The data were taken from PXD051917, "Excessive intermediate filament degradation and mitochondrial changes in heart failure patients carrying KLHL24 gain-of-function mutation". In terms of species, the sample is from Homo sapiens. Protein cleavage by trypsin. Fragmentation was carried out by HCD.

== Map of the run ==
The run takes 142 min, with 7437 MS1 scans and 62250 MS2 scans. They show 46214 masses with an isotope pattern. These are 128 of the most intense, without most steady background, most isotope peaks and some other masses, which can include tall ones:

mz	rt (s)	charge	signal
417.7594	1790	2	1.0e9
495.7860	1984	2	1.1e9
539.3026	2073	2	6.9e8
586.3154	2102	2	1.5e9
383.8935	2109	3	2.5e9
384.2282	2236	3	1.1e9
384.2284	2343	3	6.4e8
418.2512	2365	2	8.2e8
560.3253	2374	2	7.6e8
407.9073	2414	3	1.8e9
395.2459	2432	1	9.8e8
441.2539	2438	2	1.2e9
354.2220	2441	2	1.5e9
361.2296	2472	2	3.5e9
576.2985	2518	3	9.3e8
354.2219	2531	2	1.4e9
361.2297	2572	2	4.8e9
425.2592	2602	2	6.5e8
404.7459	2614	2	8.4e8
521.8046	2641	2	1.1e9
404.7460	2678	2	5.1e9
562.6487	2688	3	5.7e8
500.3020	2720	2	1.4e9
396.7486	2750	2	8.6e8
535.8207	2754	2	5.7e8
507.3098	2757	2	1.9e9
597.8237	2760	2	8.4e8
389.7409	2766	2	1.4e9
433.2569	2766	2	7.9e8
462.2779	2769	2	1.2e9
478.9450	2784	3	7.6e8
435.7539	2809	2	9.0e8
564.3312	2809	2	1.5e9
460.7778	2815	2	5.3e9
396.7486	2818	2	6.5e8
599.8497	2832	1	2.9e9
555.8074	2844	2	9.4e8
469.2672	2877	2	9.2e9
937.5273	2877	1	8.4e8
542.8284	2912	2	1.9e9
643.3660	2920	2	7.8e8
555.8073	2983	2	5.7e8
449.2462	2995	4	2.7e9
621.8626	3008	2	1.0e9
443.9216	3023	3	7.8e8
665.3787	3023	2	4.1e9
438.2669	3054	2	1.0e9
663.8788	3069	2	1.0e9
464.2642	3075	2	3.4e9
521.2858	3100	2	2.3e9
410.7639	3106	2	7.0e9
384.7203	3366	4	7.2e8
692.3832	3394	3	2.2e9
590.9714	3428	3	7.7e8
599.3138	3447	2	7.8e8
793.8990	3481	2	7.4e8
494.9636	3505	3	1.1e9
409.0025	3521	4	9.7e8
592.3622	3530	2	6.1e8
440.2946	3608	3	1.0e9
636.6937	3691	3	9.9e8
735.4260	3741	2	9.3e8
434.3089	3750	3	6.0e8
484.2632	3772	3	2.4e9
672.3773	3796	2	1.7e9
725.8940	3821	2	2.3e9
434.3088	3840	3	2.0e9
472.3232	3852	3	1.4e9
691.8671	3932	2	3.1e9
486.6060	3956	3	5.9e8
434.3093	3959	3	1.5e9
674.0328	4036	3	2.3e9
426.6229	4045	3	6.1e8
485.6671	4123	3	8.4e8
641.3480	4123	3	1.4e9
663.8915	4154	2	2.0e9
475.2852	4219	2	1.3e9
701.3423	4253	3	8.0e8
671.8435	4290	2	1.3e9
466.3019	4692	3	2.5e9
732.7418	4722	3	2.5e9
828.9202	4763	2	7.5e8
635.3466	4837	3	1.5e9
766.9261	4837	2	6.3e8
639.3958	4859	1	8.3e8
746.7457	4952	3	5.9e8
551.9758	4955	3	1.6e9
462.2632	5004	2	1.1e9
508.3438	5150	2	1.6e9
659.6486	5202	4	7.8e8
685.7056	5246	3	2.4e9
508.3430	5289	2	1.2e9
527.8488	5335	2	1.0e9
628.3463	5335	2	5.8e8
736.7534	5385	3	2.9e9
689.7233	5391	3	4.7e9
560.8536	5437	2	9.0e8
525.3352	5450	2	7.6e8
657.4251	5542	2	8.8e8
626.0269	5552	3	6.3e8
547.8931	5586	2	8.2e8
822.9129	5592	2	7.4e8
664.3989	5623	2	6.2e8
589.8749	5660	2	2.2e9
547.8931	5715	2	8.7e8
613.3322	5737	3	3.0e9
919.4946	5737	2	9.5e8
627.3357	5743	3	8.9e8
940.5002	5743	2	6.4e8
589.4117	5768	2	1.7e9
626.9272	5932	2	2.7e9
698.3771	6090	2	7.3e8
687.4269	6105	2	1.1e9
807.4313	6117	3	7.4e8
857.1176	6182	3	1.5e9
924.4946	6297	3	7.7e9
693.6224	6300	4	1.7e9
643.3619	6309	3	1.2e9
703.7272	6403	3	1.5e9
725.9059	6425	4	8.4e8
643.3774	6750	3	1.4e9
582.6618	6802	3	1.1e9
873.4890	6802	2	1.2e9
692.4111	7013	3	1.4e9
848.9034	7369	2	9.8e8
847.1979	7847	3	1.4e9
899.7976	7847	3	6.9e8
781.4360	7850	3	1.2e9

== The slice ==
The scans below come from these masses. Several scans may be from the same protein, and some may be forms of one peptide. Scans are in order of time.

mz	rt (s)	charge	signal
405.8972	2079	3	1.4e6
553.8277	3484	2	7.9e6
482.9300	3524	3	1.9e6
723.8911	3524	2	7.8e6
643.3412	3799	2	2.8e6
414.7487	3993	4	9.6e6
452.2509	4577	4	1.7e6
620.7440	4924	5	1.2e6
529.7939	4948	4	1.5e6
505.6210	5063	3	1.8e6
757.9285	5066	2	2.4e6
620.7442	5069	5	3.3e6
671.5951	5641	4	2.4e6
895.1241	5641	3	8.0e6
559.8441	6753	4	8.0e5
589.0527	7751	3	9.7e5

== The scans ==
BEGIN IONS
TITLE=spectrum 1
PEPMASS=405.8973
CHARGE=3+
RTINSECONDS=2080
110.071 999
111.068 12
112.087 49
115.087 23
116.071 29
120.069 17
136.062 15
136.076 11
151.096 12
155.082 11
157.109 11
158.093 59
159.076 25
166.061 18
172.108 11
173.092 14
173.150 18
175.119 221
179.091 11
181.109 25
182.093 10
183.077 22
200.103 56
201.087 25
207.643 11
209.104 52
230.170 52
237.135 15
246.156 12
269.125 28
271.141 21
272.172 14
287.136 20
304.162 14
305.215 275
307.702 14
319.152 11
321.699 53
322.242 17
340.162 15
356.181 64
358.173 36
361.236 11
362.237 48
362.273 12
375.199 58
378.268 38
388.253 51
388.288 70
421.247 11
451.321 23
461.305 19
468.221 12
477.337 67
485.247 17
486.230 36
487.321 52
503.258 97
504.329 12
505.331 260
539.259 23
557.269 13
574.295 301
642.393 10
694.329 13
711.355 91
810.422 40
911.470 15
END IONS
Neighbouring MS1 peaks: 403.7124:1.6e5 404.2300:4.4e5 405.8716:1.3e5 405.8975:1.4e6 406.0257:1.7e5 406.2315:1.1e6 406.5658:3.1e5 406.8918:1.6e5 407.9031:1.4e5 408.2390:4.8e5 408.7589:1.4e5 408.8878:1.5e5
Call: (+304.21)-TVHAQAER
Confidence: almost certain
Protein: Vimentin-type intermediate filament-associated coiled-coil protein (VMAC, Q2NL98)
Ion assignments: 110.071 is immonium H | 112.087 is immonium R-NH3 | 157.109 is y1-H2O | 158.093 is y1-NH3 | 172.108 is internal AQ-CO | 173.092 is internal AE-CO | 175.119 is y1 | 181.109 is internal HA-CO | 183.077 is internal AE-H2O | 200.103 is internal AQ | 201.087 is internal AE | 209.104 is internal HA | 237.135 is internal VH | 271.141 is internal AQA | 287.136 is y2-NH3 | 304.162 is y2 | 305.215 is cleaved tag | 321.699 is b3 2+ | 356.181 is y6 2+ | 358.173 is y3-NH3 | 375.199 is y3 | 378.268 is a1 | 421.247 is b5 2+ | 477.337 is a2 | 485.247 is y4-H2O | 486.230 is y4-NH3 | 487.321 is b2-H2O | 503.258 is y4 | 505.331 is b2 | 557.269 is y5-NH3 | 574.295 is y5 | 642.393 is b3 | 694.329 is y6-NH3 | 711.355 is y6 | 810.422 is y7

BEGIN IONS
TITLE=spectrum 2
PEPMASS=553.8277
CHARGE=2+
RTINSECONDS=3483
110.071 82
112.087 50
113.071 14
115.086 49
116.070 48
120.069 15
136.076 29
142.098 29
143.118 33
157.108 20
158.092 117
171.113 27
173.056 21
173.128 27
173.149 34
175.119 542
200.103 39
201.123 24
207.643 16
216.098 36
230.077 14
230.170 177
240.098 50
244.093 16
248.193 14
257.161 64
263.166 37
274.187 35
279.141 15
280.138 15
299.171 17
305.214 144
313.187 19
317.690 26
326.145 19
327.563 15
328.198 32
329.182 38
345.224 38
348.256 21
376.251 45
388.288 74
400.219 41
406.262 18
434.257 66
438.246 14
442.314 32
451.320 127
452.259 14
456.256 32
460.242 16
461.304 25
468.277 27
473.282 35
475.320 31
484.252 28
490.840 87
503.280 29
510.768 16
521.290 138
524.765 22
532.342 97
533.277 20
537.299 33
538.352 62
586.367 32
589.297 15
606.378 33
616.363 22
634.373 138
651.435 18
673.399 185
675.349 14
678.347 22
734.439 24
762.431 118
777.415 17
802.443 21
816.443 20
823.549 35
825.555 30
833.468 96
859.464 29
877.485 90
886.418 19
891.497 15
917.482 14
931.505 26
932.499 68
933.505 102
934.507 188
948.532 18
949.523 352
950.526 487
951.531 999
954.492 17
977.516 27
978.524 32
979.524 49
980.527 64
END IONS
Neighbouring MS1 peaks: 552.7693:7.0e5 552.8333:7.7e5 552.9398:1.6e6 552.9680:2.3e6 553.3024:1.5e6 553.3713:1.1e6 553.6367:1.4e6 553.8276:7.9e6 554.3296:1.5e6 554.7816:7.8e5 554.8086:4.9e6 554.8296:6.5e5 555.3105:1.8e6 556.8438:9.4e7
Call: (+304.21)-ESIQAVR
Confidence: almost certain
Protein: Pre-mRNA-splicing factor ATP-dependent RNA helicase DHX16 (DHX16, O60231)
Ion assignments: 112.087 is immonium R-NH3 | 157.108 is y1-H2O | 158.092 is y1-NH3 | 175.119 is y1 | 257.161 is y2-NH3 | 274.187 is y2 | 299.171 is internal QAV | 305.214 is cleaved tag | 313.187 is internal IQA | 328.198 is y3-NH3 | 329.182 is internal SIQ | 345.224 is y3 | 400.219 is internal SIQA | 406.262 is a1 | 434.257 is b1 | 456.256 is y4-NH3 | 473.282 is y4 | 503.280 is b2-H2O | 521.290 is b2 | 586.367 is y5 | 606.378 is a3 | 616.363 is b3-H2O | 634.373 is b3 | 673.399 is y6 | 734.439 is a4 | 762.431 is b4 | 816.443 is b5-NH3 | 833.468 is b5

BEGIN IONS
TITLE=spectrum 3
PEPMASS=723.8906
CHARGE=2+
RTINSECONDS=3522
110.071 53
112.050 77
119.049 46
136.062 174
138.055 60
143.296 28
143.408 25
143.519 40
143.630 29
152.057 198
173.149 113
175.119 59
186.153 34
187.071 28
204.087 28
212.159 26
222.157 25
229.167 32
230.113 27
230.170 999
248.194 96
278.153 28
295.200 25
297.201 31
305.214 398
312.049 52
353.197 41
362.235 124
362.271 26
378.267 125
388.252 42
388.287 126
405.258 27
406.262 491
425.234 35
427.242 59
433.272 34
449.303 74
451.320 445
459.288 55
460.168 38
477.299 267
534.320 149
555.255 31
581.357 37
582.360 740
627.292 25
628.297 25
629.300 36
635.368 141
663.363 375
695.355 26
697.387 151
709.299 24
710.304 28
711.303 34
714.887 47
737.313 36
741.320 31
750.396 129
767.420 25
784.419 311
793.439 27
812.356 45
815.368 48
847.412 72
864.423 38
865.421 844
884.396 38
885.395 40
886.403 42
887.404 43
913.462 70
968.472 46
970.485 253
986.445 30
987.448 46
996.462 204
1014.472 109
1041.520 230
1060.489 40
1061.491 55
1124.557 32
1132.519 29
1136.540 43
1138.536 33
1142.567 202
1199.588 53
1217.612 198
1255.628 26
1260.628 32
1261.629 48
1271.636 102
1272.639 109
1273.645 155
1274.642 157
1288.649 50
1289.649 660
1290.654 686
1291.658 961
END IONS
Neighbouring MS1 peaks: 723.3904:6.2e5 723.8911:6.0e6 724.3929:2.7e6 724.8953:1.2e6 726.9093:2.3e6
Call: (+304.21)-TAGESDMK(+304.21)
Confidence: almost certain
Protein: Very long chain fatty acid elongase 5 (ELOVL5, Q9NYP7)
Ion assignments: 305.214 is cleaved tag | 378.267 is a1 | 406.262 is b1 | 449.303 is a2 | 451.320 is y1 | 459.288 is b2-H2O | 477.299 is b2 | 534.320 is b3 | 582.360 is y2 | 635.368 is a4 | 663.363 is b4 | 697.387 is y3 | 714.887 is p-H2O 2+ | 750.396 is b5 | 784.419 is y4 | 847.412 is b6-H2O | 865.421 is b6 | 913.462 is y5 | 968.472 is a7 | 970.485 is y6 | 996.462 is b7 | 1041.520 is y7

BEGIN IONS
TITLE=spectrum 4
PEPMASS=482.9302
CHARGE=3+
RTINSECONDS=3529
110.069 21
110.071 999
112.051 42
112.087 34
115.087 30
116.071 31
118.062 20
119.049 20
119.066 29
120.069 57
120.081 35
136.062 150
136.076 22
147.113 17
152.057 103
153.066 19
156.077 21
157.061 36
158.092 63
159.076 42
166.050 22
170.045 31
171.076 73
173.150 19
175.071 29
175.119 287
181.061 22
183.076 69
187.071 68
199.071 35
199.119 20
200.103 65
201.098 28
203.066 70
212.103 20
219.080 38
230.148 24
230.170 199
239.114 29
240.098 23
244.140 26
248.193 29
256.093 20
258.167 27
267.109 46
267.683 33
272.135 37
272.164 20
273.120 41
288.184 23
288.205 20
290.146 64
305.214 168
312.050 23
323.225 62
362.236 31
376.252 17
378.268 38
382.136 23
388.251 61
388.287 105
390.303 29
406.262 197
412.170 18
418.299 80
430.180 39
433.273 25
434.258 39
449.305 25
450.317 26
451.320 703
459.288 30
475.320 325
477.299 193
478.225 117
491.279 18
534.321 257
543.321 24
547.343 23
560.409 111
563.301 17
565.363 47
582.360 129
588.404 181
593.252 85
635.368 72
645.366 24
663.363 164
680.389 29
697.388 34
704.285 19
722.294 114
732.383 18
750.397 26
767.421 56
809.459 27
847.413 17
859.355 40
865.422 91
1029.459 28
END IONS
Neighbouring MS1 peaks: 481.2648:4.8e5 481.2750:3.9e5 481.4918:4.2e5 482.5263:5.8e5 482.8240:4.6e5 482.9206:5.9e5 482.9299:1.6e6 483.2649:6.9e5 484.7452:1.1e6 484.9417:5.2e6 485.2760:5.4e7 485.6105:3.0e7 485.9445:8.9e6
Same neutral mass as scan 3, at another charge and at about the same time. The peaks in common include that scan's b2, b3, b4, b5, b6, y1, y2 and y3.
Call: (+304.21)-TAGESDMK(+304.21)
Confidence: almost certain
Protein: Very long chain fatty acid elongase 5 (ELOVL5, Q9NYP7)
Ion assignments: 305.214 is cleaved tag | 378.268 is a1 | 406.262 is b1 | 449.305 is a2 | 451.320 is y1 | 459.288 is b2-H2O | 477.299 is b2 | 534.321 is b3 | 582.360 is y2 | 635.368 is a4 | 663.363 is b4 | 697.388 is y3 | 732.383 is b5-H2O | 750.397 is b5 | 847.413 is b6-H2O | 865.422 is b6

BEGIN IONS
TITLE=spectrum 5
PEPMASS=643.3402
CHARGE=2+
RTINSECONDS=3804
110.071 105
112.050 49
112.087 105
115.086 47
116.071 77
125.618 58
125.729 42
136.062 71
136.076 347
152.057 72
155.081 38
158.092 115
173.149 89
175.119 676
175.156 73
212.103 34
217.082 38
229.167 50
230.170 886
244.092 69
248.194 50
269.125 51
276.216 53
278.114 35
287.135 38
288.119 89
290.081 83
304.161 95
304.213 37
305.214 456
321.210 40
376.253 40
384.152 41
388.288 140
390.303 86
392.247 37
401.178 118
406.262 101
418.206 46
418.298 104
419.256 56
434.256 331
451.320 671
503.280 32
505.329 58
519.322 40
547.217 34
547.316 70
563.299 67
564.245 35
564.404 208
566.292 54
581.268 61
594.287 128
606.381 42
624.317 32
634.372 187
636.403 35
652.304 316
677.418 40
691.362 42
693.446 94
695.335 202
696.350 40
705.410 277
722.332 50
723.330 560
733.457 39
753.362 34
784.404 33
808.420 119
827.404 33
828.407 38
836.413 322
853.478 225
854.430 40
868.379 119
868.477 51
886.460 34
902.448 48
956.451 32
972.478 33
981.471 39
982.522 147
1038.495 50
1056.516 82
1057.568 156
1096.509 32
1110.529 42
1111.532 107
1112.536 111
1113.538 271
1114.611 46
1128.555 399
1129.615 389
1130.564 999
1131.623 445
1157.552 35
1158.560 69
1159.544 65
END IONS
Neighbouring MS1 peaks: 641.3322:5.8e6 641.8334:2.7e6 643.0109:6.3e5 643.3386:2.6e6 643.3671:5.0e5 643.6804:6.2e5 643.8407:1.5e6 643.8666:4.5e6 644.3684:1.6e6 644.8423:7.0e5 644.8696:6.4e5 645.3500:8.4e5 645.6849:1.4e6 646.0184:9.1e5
Call: (+304.21)-LSEAYNER
Confidence: almost certain
Protein: O-phosphoseryl-tRNA(Sec) selenium transferase (SEPSECS, Q9HD40)
Ion assignments: 112.087 is immonium R-NH3 | 136.076 is immonium Y | 158.092 is y1-NH3 | 175.119 is y1 | 287.135 is y2-NH3 | 288.119 is internal SEA | 304.161 is y2 | 305.214 is cleaved tag | 390.303 is a1 | 401.178 is y3-NH3 | 418.206 is y3 | 418.298 is b1 | 505.329 is b2 | 564.245 is y4-NH3 | 581.268 is y4 | 606.381 is a3 | 634.372 is b3 | 652.304 is y5 | 677.418 is a4 | 705.410 is b4 | 868.379 is y7 | 868.477 is b5 | 982.522 is b6

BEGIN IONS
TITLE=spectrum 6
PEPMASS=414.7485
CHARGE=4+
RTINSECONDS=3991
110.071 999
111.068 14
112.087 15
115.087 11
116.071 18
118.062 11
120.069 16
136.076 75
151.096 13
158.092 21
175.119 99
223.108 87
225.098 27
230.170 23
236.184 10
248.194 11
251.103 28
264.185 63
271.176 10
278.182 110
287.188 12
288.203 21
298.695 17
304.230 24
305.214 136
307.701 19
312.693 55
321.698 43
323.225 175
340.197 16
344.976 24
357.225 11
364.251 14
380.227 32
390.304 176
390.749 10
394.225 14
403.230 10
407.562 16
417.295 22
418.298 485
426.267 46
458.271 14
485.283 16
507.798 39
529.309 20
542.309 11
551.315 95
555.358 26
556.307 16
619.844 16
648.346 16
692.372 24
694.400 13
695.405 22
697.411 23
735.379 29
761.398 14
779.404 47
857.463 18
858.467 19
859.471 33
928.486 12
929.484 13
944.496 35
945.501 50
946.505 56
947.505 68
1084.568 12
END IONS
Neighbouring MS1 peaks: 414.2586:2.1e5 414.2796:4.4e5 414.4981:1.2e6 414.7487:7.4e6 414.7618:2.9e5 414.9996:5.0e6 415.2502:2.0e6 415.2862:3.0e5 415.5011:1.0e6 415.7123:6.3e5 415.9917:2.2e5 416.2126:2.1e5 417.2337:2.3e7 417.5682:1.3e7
Call: (+304.21)-LHSYWTLK(+304.21)
Confidence: more likely than not
Protein: Peregrin (BRPF1, P55201), if the peptide is right
Ion assignments: 110.071 is immonium H | 136.076 is immonium Y | 223.108 is internal SY-CO | 225.098 is internal HS | 251.103 is internal SY | 278.182 is b2 2+ | 305.214 is cleaved tag | 312.693 is b3-H2O 2+ | 321.698 is b3 2+ | 390.304 is a1 | 394.225 is b4-H2O 2+ | 403.230 is b4 2+ | 418.298 is b1 | 426.267 is y4 2+ | 507.798 is y5 2+ | 542.309 is y6-H2O 2+ | 551.315 is y6 2+ | 555.358 is b2 | 619.844 is y7 2+

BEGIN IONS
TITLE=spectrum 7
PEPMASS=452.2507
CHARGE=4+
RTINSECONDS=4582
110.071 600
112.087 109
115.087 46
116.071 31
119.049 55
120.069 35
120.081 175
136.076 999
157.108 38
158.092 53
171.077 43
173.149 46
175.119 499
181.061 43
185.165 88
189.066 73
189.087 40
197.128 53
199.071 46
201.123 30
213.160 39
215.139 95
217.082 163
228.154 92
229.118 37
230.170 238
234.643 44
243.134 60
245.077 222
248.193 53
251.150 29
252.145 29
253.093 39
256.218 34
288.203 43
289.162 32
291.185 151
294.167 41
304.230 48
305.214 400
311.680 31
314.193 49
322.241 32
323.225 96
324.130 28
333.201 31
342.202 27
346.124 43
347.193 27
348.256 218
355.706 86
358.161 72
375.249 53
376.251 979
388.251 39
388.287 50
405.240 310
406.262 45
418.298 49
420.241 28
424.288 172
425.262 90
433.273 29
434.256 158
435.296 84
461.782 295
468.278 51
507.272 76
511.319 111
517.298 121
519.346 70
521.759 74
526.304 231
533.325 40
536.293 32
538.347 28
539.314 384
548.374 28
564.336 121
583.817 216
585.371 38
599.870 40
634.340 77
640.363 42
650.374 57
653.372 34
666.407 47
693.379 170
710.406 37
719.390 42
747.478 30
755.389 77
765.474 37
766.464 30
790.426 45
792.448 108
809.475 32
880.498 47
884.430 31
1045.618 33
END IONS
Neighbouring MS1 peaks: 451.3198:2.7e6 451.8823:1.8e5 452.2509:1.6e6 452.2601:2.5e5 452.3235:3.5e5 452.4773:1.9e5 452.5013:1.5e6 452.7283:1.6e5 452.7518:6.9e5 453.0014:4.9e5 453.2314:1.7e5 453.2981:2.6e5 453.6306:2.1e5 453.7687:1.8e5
Call: (+304.21)-AYTDELVELHRR
Confidence: almost certain
Protein: Protein ENL (MLLT1, Q03111)
Ion assignments: 110.071 is immonium H | 112.087 is immonium R-NH3 | 136.076 is immonium Y | 157.108 is y1-H2O | 158.092 is y1-NH3 | 175.119 is y1 | 185.165 is internal LV-CO | 189.087 is internal TD-CO | 199.071 is internal TD-H2O | 201.123 is internal VE-CO | 213.160 is internal LV | 215.139 is internal EL-CO | 217.082 is internal TD | 229.118 is internal VE | 234.643 is y3 2+ | 243.134 is internal EL | 245.077 is internal DE | 251.150 is internal LH | 291.185 is y4 2+ | 294.167 is internal HR | 305.214 is cleaved tag | 314.193 is y2-NH3 | 342.202 is internal ELV | 346.124 is internal TDE | 347.193 is y5-NH3 2+ | 348.256 is a1 | 355.706 is y5 2+ | 358.161 is internal DEL | 376.251 is b1 | 405.240 is y6 2+ | 461.782 is y7 2+ | 468.278 is y3 | 511.319 is a2 | 517.298 is y8-H2O 2+ | 526.304 is y8 2+ | 536.293 is internal ELHR | 539.314 is b2 | 564.336 is y4-NH3 | 583.817 is y9 2+ | 634.340 is y10 2+ | 640.363 is b3 | 693.379 is y5-NH3 | 710.406 is y5 | 755.389 is b4 | 792.448 is y6-NH3 | 809.475 is y6 | 884.430 is b5

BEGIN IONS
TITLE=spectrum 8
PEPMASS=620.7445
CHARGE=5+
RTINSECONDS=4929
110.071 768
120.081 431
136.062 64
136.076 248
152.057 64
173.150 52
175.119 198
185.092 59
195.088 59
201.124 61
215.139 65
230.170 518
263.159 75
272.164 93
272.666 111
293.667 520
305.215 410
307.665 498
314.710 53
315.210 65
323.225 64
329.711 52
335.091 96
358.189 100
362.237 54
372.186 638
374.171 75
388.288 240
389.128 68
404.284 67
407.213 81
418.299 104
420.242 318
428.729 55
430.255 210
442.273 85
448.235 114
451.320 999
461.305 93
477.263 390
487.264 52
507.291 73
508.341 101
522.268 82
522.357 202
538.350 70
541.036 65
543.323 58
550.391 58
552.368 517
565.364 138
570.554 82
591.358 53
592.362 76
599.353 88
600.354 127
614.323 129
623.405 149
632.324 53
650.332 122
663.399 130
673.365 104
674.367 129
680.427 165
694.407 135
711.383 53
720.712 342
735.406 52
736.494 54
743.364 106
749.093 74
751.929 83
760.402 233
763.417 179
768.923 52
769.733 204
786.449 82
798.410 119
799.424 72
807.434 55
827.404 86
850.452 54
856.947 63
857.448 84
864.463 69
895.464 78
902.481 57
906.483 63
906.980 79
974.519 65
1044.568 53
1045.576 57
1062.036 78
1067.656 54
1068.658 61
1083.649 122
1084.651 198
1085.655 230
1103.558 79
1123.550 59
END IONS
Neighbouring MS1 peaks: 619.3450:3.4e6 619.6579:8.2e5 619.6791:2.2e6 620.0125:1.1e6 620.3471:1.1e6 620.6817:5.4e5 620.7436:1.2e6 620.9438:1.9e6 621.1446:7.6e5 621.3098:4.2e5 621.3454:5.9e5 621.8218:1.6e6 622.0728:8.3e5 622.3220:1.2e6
Call: (+304.21)-N(+0.98)GHEIK(+304.21)VDEERENFLQTK(+304.21)
Confidence: almost certain
Protein: Large ribosomal subunit protein uL1m (MRPL1, Q9BYD6)
Ion assignments: 110.071 is immonium H | 120.081 is immonium F | 195.088 is internal GH | 305.215 is cleaved tag | 307.665 is b3 2+ | 372.186 is b4 2+ | 420.242 is b1 | 428.729 is b5 2+ | 430.255 is b6 3+ | 451.320 is y1 | 477.263 is b2 | 552.368 is y2 | 614.323 is b3 | 663.399 is y3-NH3 | 680.427 is y3 | 694.407 is b7 2+ | 720.712 is b13 3+ | 743.364 is b4 | 751.929 is b8 2+ | 769.733 is b14 3+ | 786.449 is y14 3+ | 799.424 is y10 2+ | 807.434 is b15 3+ | 856.947 is y11 2+ | 857.448 is y11 2+ isotope | 906.483 is y12 2+ | 906.980 is y12 2+ isotope

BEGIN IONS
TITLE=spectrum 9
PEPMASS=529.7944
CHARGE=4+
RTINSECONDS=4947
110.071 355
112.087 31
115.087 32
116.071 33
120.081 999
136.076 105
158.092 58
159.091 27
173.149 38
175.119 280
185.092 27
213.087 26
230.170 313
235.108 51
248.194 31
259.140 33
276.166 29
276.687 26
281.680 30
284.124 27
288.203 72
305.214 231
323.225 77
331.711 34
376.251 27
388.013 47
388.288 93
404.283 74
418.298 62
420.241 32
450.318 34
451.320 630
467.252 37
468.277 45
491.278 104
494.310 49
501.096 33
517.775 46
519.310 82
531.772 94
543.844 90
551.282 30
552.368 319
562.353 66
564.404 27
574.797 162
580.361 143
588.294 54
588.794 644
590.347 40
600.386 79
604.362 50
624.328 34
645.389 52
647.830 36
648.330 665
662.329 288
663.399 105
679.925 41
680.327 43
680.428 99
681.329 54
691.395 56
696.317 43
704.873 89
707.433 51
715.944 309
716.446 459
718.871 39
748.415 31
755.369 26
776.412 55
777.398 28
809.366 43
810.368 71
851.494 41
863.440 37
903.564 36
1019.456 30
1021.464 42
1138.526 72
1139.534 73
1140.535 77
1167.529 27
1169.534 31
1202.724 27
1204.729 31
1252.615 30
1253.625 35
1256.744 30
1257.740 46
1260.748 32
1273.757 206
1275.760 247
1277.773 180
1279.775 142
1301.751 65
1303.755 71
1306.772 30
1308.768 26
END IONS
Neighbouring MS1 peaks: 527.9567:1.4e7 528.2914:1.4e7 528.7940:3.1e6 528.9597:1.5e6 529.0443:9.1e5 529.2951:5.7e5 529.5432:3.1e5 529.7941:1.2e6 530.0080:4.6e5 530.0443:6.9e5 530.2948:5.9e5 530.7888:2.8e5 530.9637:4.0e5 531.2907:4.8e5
Relative to scan 8, the neutral mass is about 983.54 Da lighter. Shared peaks include scan 8's y1, y2 and y3.
Call: (+304.21)-VDEERENFLQTK(+304.21)
Confidence: almost certain
Protein: Large ribosomal subunit protein uL1m (MRPL1, Q9BYD6)
Ion assignments: 112.087 is immonium R-NH3 | 120.081 is immonium F | 276.687 is y2 2+ | 305.214 is cleaved tag | 331.711 is y3-H2O 2+ | 404.283 is b1 | 451.320 is y1 | 467.252 is b5 2+ | 519.310 is b2 | 531.772 is b6 2+ | 552.368 is y2 | 588.794 is b7 2+ | 662.329 is b8 2+ | 663.399 is y3-NH3 | 680.428 is y3 | 718.871 is b9 2+ | 777.398 is b4
Likely also present: (+304.21)-GELSGDFEK(+304.21) (3+, m/z 530.63): 491.278 is b2 | 580.361 is y2 | 604.362 is b3 | 691.395 is b4 | 748.415 is b5 | 863.440 is b6

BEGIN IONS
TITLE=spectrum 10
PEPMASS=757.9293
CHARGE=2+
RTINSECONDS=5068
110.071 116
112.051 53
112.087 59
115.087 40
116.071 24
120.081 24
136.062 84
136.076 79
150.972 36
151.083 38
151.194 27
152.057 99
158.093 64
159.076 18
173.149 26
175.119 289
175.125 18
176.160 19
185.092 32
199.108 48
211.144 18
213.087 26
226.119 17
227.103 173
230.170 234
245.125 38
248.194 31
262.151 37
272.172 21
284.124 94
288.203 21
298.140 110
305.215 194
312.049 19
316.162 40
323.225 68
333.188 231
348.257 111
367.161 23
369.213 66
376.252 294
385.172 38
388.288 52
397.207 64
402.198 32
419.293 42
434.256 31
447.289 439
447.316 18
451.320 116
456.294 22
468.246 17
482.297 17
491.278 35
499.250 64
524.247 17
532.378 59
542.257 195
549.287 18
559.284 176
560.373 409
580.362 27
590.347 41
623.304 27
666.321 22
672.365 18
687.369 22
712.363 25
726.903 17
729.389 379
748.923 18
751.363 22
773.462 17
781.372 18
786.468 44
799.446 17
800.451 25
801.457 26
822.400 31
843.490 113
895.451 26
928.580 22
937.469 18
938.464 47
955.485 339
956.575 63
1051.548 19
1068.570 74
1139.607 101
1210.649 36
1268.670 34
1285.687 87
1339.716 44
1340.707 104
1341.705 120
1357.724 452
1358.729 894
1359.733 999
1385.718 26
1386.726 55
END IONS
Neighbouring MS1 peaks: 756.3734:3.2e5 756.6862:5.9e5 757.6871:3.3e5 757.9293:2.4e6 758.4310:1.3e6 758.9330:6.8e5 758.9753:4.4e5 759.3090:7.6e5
Call: (+304.21)-AALPEGLPEASR
Confidence: almost certain
Protein: Growth/differentiation factor 15 (GDF15, Q99988)
Ion assignments: 112.087 is immonium R-NH3 | 158.093 is y1-NH3 | 175.119 is y1 | 245.125 is y2-NH3 | 262.151 is y2 | 284.124 is internal PEG | 298.140 is internal PEA | 305.215 is cleaved tag | 316.162 is y3-NH3 | 333.188 is y3 | 348.257 is a1 | 376.252 is b1 | 385.172 is internal PEAS | 397.207 is internal LPEG | 419.293 is a2 | 447.289 is b2 | 532.378 is a3 | 542.257 is y5-NH3 | 559.284 is y5 | 560.373 is b3 | 623.304 is internal PEGLPE | 672.365 is y6 | 712.363 is y7-NH3 | 729.389 is y7 | 748.923 is p-H2O 2+ | 786.468 is b5 | 843.490 is b6 | 928.580 is a7 | 937.469 is y9-H2O | 938.464 is y9-NH3 | 955.485 is y9 | 956.575 is b7 | 1051.548 is y10-NH3 | 1068.570 is y10 | 1139.607 is y11

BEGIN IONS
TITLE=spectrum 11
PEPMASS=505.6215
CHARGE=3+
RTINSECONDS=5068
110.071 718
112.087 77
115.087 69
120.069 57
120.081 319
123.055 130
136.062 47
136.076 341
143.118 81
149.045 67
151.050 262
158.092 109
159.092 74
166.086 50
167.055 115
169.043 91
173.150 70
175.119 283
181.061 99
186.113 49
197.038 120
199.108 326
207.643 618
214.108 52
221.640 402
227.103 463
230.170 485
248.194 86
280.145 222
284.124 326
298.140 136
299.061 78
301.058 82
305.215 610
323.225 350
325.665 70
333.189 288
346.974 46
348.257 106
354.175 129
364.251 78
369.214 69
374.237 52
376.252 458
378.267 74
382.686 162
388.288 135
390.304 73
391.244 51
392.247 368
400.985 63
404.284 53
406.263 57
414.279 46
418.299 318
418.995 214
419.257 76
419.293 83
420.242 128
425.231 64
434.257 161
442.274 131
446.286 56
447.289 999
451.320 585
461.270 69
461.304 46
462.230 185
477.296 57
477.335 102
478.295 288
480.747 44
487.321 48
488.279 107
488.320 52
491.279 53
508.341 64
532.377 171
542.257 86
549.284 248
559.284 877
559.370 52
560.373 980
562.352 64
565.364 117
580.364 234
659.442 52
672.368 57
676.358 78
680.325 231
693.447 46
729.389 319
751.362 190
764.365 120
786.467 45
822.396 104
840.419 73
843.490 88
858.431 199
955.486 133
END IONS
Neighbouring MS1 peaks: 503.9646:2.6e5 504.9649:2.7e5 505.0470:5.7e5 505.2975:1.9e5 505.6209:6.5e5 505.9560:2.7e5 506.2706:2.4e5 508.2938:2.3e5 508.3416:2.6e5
The same neutral mass as scan 10, at another charge and at about the same time. Shared peaks include that scan's b5, b6, y1, y3, y5, y6, y7 and y9.
Call: (+304.21)-AALPEGLPEASR
Confidence: almost certain
Protein: Growth/differentiation factor 15 (GDF15, Q99988)
Ion assignments: 112.087 is immonium R-NH3 | 158.092 is y1-NH3 | 175.119 is y1 | 280.145 is y5 2+ | 284.124 is internal PEG | 298.140 is internal PEA | 305.215 is cleaved tag | 333.189 is y3 | 348.257 is a1 | 376.252 is b1 | 419.293 is a2 | 447.289 is b2 | 462.230 is y4 | 532.377 is a3 | 542.257 is y5-NH3 | 559.284 is y5 | 560.373 is b3 | 672.368 is y6 | 729.389 is y7 | 786.467 is b5 | 840.419 is y8-H2O | 843.490 is b6 | 858.431 is y8 | 955.486 is y9

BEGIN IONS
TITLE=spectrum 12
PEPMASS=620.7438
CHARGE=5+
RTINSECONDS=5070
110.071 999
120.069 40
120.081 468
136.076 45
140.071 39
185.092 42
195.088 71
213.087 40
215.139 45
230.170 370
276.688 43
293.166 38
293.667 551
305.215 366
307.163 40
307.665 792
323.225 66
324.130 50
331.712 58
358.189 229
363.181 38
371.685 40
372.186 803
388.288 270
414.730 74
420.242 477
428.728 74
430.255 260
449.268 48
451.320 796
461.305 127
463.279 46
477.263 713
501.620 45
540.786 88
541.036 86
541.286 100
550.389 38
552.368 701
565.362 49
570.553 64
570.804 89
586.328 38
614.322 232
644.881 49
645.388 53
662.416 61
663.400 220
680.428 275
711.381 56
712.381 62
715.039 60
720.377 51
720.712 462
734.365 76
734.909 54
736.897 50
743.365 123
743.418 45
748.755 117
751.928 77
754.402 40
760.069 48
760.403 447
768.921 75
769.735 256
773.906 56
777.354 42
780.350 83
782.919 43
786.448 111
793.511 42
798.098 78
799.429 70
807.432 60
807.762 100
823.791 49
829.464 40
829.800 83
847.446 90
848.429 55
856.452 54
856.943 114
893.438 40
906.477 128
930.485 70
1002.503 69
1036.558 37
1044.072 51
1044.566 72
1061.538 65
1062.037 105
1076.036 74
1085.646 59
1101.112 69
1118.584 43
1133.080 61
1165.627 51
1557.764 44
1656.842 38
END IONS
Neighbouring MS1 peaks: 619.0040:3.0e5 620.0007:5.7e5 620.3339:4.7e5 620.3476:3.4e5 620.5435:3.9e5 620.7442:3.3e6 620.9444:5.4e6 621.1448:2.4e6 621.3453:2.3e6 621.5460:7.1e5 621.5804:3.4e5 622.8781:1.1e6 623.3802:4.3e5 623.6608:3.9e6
The same precursor as scan 8, but 2 min later. Recurring here: scan 8's b15 3+, y1, y2, y3, y10 2+, y11 2+, y12 2+ and y14 3+.
Call: (+304.21)-N(+0.98)GHEIK(+304.21)VDEERENFLQTK(+304.21)
Confidence: almost certain
Protein: Large ribosomal subunit protein uL1m (MRPL1, Q9BYD6)
Ion assignments: 110.071 is immonium H | 120.081 is immonium F | 195.088 is internal GH | 276.688 is y2 2+ | 305.215 is cleaved tag | 307.665 is b3 2+ | 324.130 is internal GHE | 331.712 is y3-H2O 2+ | 363.181 is b4-H2O 2+ | 372.186 is b4 2+ | 420.242 is b1 | 428.728 is b5 2+ | 430.255 is b6 3+ | 449.268 is a2 | 451.320 is y1 | 463.279 is b7 3+ | 477.263 is b2 | 501.620 is b8 3+ | 552.368 is y2 | 586.328 is a3 | 614.322 is b3 | 644.881 is b6 2+ | 645.388 is b6 2+ isotope | 662.416 is y3-H2O | 663.400 is y3-NH3 | 680.428 is y3 | 720.712 is b13 3+ | 734.909 is y9 2+ | 743.365 is b4 | 743.418 is b8-NH3 2+ | 748.755 is y13 3+ | 751.928 is b8 2+ | 769.735 is b14 3+ | 786.448 is y14 3+ | 793.511 is y4 | 799.429 is y10 2+ | 807.432 is b15 3+ | 807.762 is b15 3+ isotope | 829.464 is y15 3+ | 829.800 is y15 3+ isotope | 848.429 is y11-NH3 2+ | 856.452 is b5 | 856.943 is y11 2+ | 906.477 is y12 2+

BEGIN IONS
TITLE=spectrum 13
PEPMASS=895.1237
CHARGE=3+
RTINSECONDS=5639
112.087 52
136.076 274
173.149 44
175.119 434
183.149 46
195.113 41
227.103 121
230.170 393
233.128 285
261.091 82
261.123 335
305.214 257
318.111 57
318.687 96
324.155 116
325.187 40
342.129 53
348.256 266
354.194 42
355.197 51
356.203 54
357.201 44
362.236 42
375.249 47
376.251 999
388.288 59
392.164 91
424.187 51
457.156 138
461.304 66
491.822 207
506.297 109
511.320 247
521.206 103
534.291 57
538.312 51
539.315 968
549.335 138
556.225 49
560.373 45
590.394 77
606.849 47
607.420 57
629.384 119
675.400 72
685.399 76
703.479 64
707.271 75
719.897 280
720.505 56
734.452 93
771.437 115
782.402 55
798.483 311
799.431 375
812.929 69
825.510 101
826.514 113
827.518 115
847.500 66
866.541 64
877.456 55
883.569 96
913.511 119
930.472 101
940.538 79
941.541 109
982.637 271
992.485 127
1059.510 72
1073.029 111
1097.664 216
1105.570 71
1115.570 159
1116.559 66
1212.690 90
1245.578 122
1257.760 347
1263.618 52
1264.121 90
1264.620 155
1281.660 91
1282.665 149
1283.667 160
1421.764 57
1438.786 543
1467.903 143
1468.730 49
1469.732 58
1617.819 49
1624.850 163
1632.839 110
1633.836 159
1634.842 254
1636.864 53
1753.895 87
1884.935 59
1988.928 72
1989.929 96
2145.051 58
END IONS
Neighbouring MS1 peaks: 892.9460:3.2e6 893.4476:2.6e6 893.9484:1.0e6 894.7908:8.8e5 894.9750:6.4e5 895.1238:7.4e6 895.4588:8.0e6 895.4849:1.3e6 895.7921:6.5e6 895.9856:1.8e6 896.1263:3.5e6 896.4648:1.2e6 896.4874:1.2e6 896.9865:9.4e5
Call: (+304.21)-AYPYMEGEPEDDVYLK(+304.21)R
Confidence: almost certain
Protein: Large ribosomal subunit protein uL1m (MRPL1, Q9BYD6)
Ion assignments: 112.087 is immonium R-NH3 | 136.076 is immonium Y | 175.119 is y1 | 227.103 is internal EP | 233.128 is internal YP-CO | 261.091 is internal ME | 261.123 is internal YP | 305.214 is cleaved tag | 318.111 is internal MEG | 342.129 is internal PED | 348.256 is a1 | 376.251 is b1 | 392.164 is internal PYM | 424.187 is internal YPY | 457.156 is internal PEDD | 491.822 is y5 2+ | 511.320 is a2 | 521.206 is internal PYME | 539.315 is b2 | 549.335 is y6 2+ | 556.225 is internal PEDDV | 590.394 is y2-NH3 | 606.849 is y7 2+ | 607.420 is y2 | 703.479 is y3-NH3 | 707.271 is internal PYMEGE | 719.897 is y9 2+ | 720.505 is y3 | 771.437 is a4 | 799.431 is b4 | 812.929 is y11 2+ | 866.541 is y4-NH3 | 877.456 is y12 2+ | 883.569 is y4 | 930.472 is b5 | 982.637 is y5 | 1059.510 is b6 | 1073.029 is y15 2+ | 1097.664 is y6 | 1212.690 is y7 | 1245.578 is b8 | 1421.764 is y9-NH3 | 1438.786 is y9 | 1624.850 is y11 | 1753.895 is y12 | 1884.935 is y13 | 2145.051 is y15

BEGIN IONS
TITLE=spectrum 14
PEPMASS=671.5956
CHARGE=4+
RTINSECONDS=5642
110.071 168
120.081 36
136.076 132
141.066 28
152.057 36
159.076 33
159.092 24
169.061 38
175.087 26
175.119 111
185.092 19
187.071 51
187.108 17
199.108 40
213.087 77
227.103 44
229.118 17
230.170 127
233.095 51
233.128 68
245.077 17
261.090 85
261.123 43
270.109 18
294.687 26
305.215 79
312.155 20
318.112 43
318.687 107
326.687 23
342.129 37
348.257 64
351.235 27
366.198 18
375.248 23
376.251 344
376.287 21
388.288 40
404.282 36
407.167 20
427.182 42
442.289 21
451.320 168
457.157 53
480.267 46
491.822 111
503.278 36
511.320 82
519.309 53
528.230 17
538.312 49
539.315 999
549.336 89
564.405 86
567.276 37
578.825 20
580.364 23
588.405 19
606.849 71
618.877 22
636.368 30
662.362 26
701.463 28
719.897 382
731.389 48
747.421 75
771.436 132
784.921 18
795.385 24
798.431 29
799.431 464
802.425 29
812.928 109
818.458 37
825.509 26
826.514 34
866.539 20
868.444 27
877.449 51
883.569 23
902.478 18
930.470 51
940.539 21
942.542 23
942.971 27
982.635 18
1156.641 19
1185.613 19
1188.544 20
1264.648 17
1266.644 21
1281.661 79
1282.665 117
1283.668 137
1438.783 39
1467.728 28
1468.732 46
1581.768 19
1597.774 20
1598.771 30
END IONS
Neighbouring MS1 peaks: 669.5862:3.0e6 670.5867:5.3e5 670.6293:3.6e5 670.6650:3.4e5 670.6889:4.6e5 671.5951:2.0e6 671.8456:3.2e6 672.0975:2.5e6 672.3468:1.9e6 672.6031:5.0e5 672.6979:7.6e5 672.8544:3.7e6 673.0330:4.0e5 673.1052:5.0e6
Same neutral mass as scan 13, in a different charge state and at about the same time. The peaks in common include that scan's y5, y5 2+, y6 2+, y7 2+, y9, y9 2+, y11 2+ and y12 2+.
Call: (+304.21)-AYPYMEGEPEDDVYLK(+304.21)R
Confidence: almost certain
Protein: Large ribosomal subunit protein uL1m (MRPL1, Q9BYD6)
Ion assignments: 136.076 is immonium Y | 159.076 is internal EG-CO | 169.061 is internal EG-H2O | 175.119 is y1 | 187.071 is internal EG | 199.108 is internal EP-CO | 227.103 is internal EP | 233.095 is internal ME-CO | 233.128 is internal YP-CO | 245.077 is internal ED | 261.090 is internal ME | 261.123 is internal YP | 305.215 is cleaved tag | 318.112 is internal MEG | 342.129 is internal PED | 348.257 is a1 | 376.251 is b1 | 442.289 is y4 2+ | 457.157 is internal PEDD | 480.267 is y9 3+ | 491.822 is y5 2+ | 511.320 is a2 | 539.315 is b2 | 549.336 is y6 2+ | 606.849 is y7 2+ | 636.368 is b3 | 662.362 is y8-H2O 2+ | 719.897 is y9 2+ | 771.436 is a4 | 799.431 is b4 | 812.928 is y11 2+ | 866.539 is y4-NH3 | 868.444 is y12-H2O 2+ | 877.449 is y12 2+ | 883.569 is y4 | 902.478 is a5 | 930.470 is b5 | 942.971 is y13 2+ | 982.635 is y5 | 1438.783 is y9

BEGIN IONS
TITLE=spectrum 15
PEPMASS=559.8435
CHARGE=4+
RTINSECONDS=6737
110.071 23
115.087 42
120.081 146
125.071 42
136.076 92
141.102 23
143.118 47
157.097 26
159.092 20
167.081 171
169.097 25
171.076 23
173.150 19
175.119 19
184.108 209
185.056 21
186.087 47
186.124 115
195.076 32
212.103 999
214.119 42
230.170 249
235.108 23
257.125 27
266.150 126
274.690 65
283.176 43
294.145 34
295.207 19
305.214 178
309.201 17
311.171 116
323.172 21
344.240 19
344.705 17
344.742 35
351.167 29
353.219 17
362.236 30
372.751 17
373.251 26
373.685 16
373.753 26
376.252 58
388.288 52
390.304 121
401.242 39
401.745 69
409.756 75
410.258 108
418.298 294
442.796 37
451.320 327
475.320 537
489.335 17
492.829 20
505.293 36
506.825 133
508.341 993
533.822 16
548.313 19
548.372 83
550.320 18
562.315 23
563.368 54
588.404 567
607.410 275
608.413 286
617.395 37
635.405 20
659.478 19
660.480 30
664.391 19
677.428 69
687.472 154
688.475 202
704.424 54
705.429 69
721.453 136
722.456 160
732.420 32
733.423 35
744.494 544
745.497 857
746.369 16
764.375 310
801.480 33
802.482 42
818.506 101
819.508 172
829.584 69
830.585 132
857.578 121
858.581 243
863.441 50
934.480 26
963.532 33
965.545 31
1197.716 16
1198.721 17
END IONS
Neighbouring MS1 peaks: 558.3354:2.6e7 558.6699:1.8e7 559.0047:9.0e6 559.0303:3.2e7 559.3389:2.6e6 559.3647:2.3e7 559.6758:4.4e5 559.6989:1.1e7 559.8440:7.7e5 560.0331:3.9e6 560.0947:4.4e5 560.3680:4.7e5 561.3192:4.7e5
Call: (+304.21)-K(+304.21)FQILDFTSPK(+304.21)
Confidence: highly likely
Protein: Large ribosomal subunit protein uL1m (MRPL1, Q9BYD6)
Ion assignments: 120.081 is immonium F | 274.690 is y2 2+ | 305.214 is cleaved tag | 309.201 is y3-H2O 2+ | 442.796 is b2 2+ | 451.320 is y1 | 506.825 is b3 2+ | 548.372 is y2 | 563.368 is b4 2+ | 617.395 is y3-H2O | 635.405 is y3 | 677.428 is b6 2+ | 801.480 is b8 2+
Likely also present: (+304.21)-IGIVGLPNVGK(+304.21) (3+, m/z 559.03): 475.320 is b2 | 508.341 is y2 | 588.404 is b3 | 607.410 is y3 | 687.472 is b4 | 721.453 is y4 | 744.494 is b5 | 818.506 is y5 | 857.578 is b6

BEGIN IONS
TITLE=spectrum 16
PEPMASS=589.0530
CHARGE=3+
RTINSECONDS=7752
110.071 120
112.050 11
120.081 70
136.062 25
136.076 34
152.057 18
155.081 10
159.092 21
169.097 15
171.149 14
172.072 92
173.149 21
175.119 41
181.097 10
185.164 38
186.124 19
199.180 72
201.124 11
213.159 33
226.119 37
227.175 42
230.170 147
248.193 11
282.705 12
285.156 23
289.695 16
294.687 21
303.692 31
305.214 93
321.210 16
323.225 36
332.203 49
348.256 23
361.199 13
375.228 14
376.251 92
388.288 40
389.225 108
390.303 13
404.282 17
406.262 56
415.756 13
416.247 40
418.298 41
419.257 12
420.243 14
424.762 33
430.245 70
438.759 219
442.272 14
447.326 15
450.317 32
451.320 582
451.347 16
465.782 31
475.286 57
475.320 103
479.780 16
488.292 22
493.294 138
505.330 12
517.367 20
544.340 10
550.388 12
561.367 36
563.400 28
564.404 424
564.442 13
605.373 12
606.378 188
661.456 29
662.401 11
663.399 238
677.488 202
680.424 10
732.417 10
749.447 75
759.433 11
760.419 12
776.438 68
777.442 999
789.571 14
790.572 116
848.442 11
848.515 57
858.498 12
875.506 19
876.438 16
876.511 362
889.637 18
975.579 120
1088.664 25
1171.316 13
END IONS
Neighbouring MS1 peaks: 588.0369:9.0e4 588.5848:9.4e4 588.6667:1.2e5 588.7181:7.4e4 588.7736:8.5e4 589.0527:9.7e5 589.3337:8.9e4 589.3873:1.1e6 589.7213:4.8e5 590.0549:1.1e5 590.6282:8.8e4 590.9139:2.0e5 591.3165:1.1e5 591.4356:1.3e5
Call: (+304.21)-TSLGNVVLLLK(+304.21)
Confidence: almost certain
Protein: Pre-mRNA-splicing factor ATP-dependent RNA helicase DHX16 (DHX16, O60231)
Ion assignments: 172.072 is internal GN | 185.164 is internal VL-CO | 199.180 is internal LL-CO | 201.124 is internal SL | 213.159 is internal VL | 227.175 is internal LL | 282.705 is y2 2+ | 285.156 is internal LGN | 305.214 is cleaved tag | 406.262 is b1 | 451.320 is y1 | 475.286 is b2-H2O | 493.294 is b2 | 564.404 is y2 | 606.378 is b3 | 663.399 is b4 | 677.488 is y3 | 749.447 is a5 | 759.433 is b5-H2O | 760.419 is b5-NH3 | 777.442 is b5 | 790.572 is y4 | 848.515 is a6 | 858.498 is b6-H2O | 876.511 is b6 | 889.637 is y5 | 975.579 is b7 | 1088.664 is b8

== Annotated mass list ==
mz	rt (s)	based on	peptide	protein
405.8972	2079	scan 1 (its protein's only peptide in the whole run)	(+304.21)-TVHAQAER	VMAC (rests on one peptide)
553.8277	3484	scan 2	(+304.21)-ESIQAVR	DHX16
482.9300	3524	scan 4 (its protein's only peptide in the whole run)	(+304.21)-TAGESDMK(+304.21)	ELOVL5 (rests on one peptide)
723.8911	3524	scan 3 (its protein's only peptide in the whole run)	(+304.21)-TAGESDMK(+304.21)	ELOVL5 (rests on one peptide)
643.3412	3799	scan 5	(+304.21)-LSEAYNER	SEPSECS
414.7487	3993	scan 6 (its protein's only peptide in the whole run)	(+304.21)-LHSYWTLK(+304.21) (uncertain)	BRPF1, if the peptide is right (rests on one peptide)
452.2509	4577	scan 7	(+304.21)-AYTDELVELHRR	MLLT1
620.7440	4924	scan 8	(+304.21)-N(+0.98)GHEIK(+304.21)VDEERENFLQTK(+304.21)	MRPL1
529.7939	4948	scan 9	(+304.21)-VDEERENFLQTK(+304.21)	MRPL1
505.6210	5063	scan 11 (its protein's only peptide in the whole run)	(+304.21)-AALPEGLPEASR	GDF15 (rests on one peptide)
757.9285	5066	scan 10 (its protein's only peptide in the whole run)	(+304.21)-AALPEGLPEASR	GDF15 (rests on one peptide)
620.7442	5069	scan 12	(+304.21)-N(+0.98)GHEIK(+304.21)VDEERENFLQTK(+304.21)	MRPL1
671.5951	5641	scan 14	(+304.21)-AYPYMEGEPEDDVYLK(+304.21)R	MRPL1
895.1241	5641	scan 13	(+304.21)-AYPYMEGEPEDDVYLK(+304.21)R	MRPL1
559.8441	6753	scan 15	(+304.21)-K(+304.21)FQILDFTSPK(+304.21)	MRPL1
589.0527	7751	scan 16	(+304.21)-TSLGNVVLLLK(+304.21)	DHX16

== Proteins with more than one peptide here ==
- Scans 2 and 16: 2 peptides of Pre-mRNA-splicing factor ATP-dependent RNA helicase DHX16 (DHX16, O60231). These scans cover residues 390-396 and 758-768 of its 1041 residues.
- Scans 8, 9, 12, 13, 14 and 15: 4 peptides of Large ribosomal subunit protein uL1m (MRPL1, Q9BYD6). These scans cover residues 74-90, 108-118 and 239-256 of its 325 residues.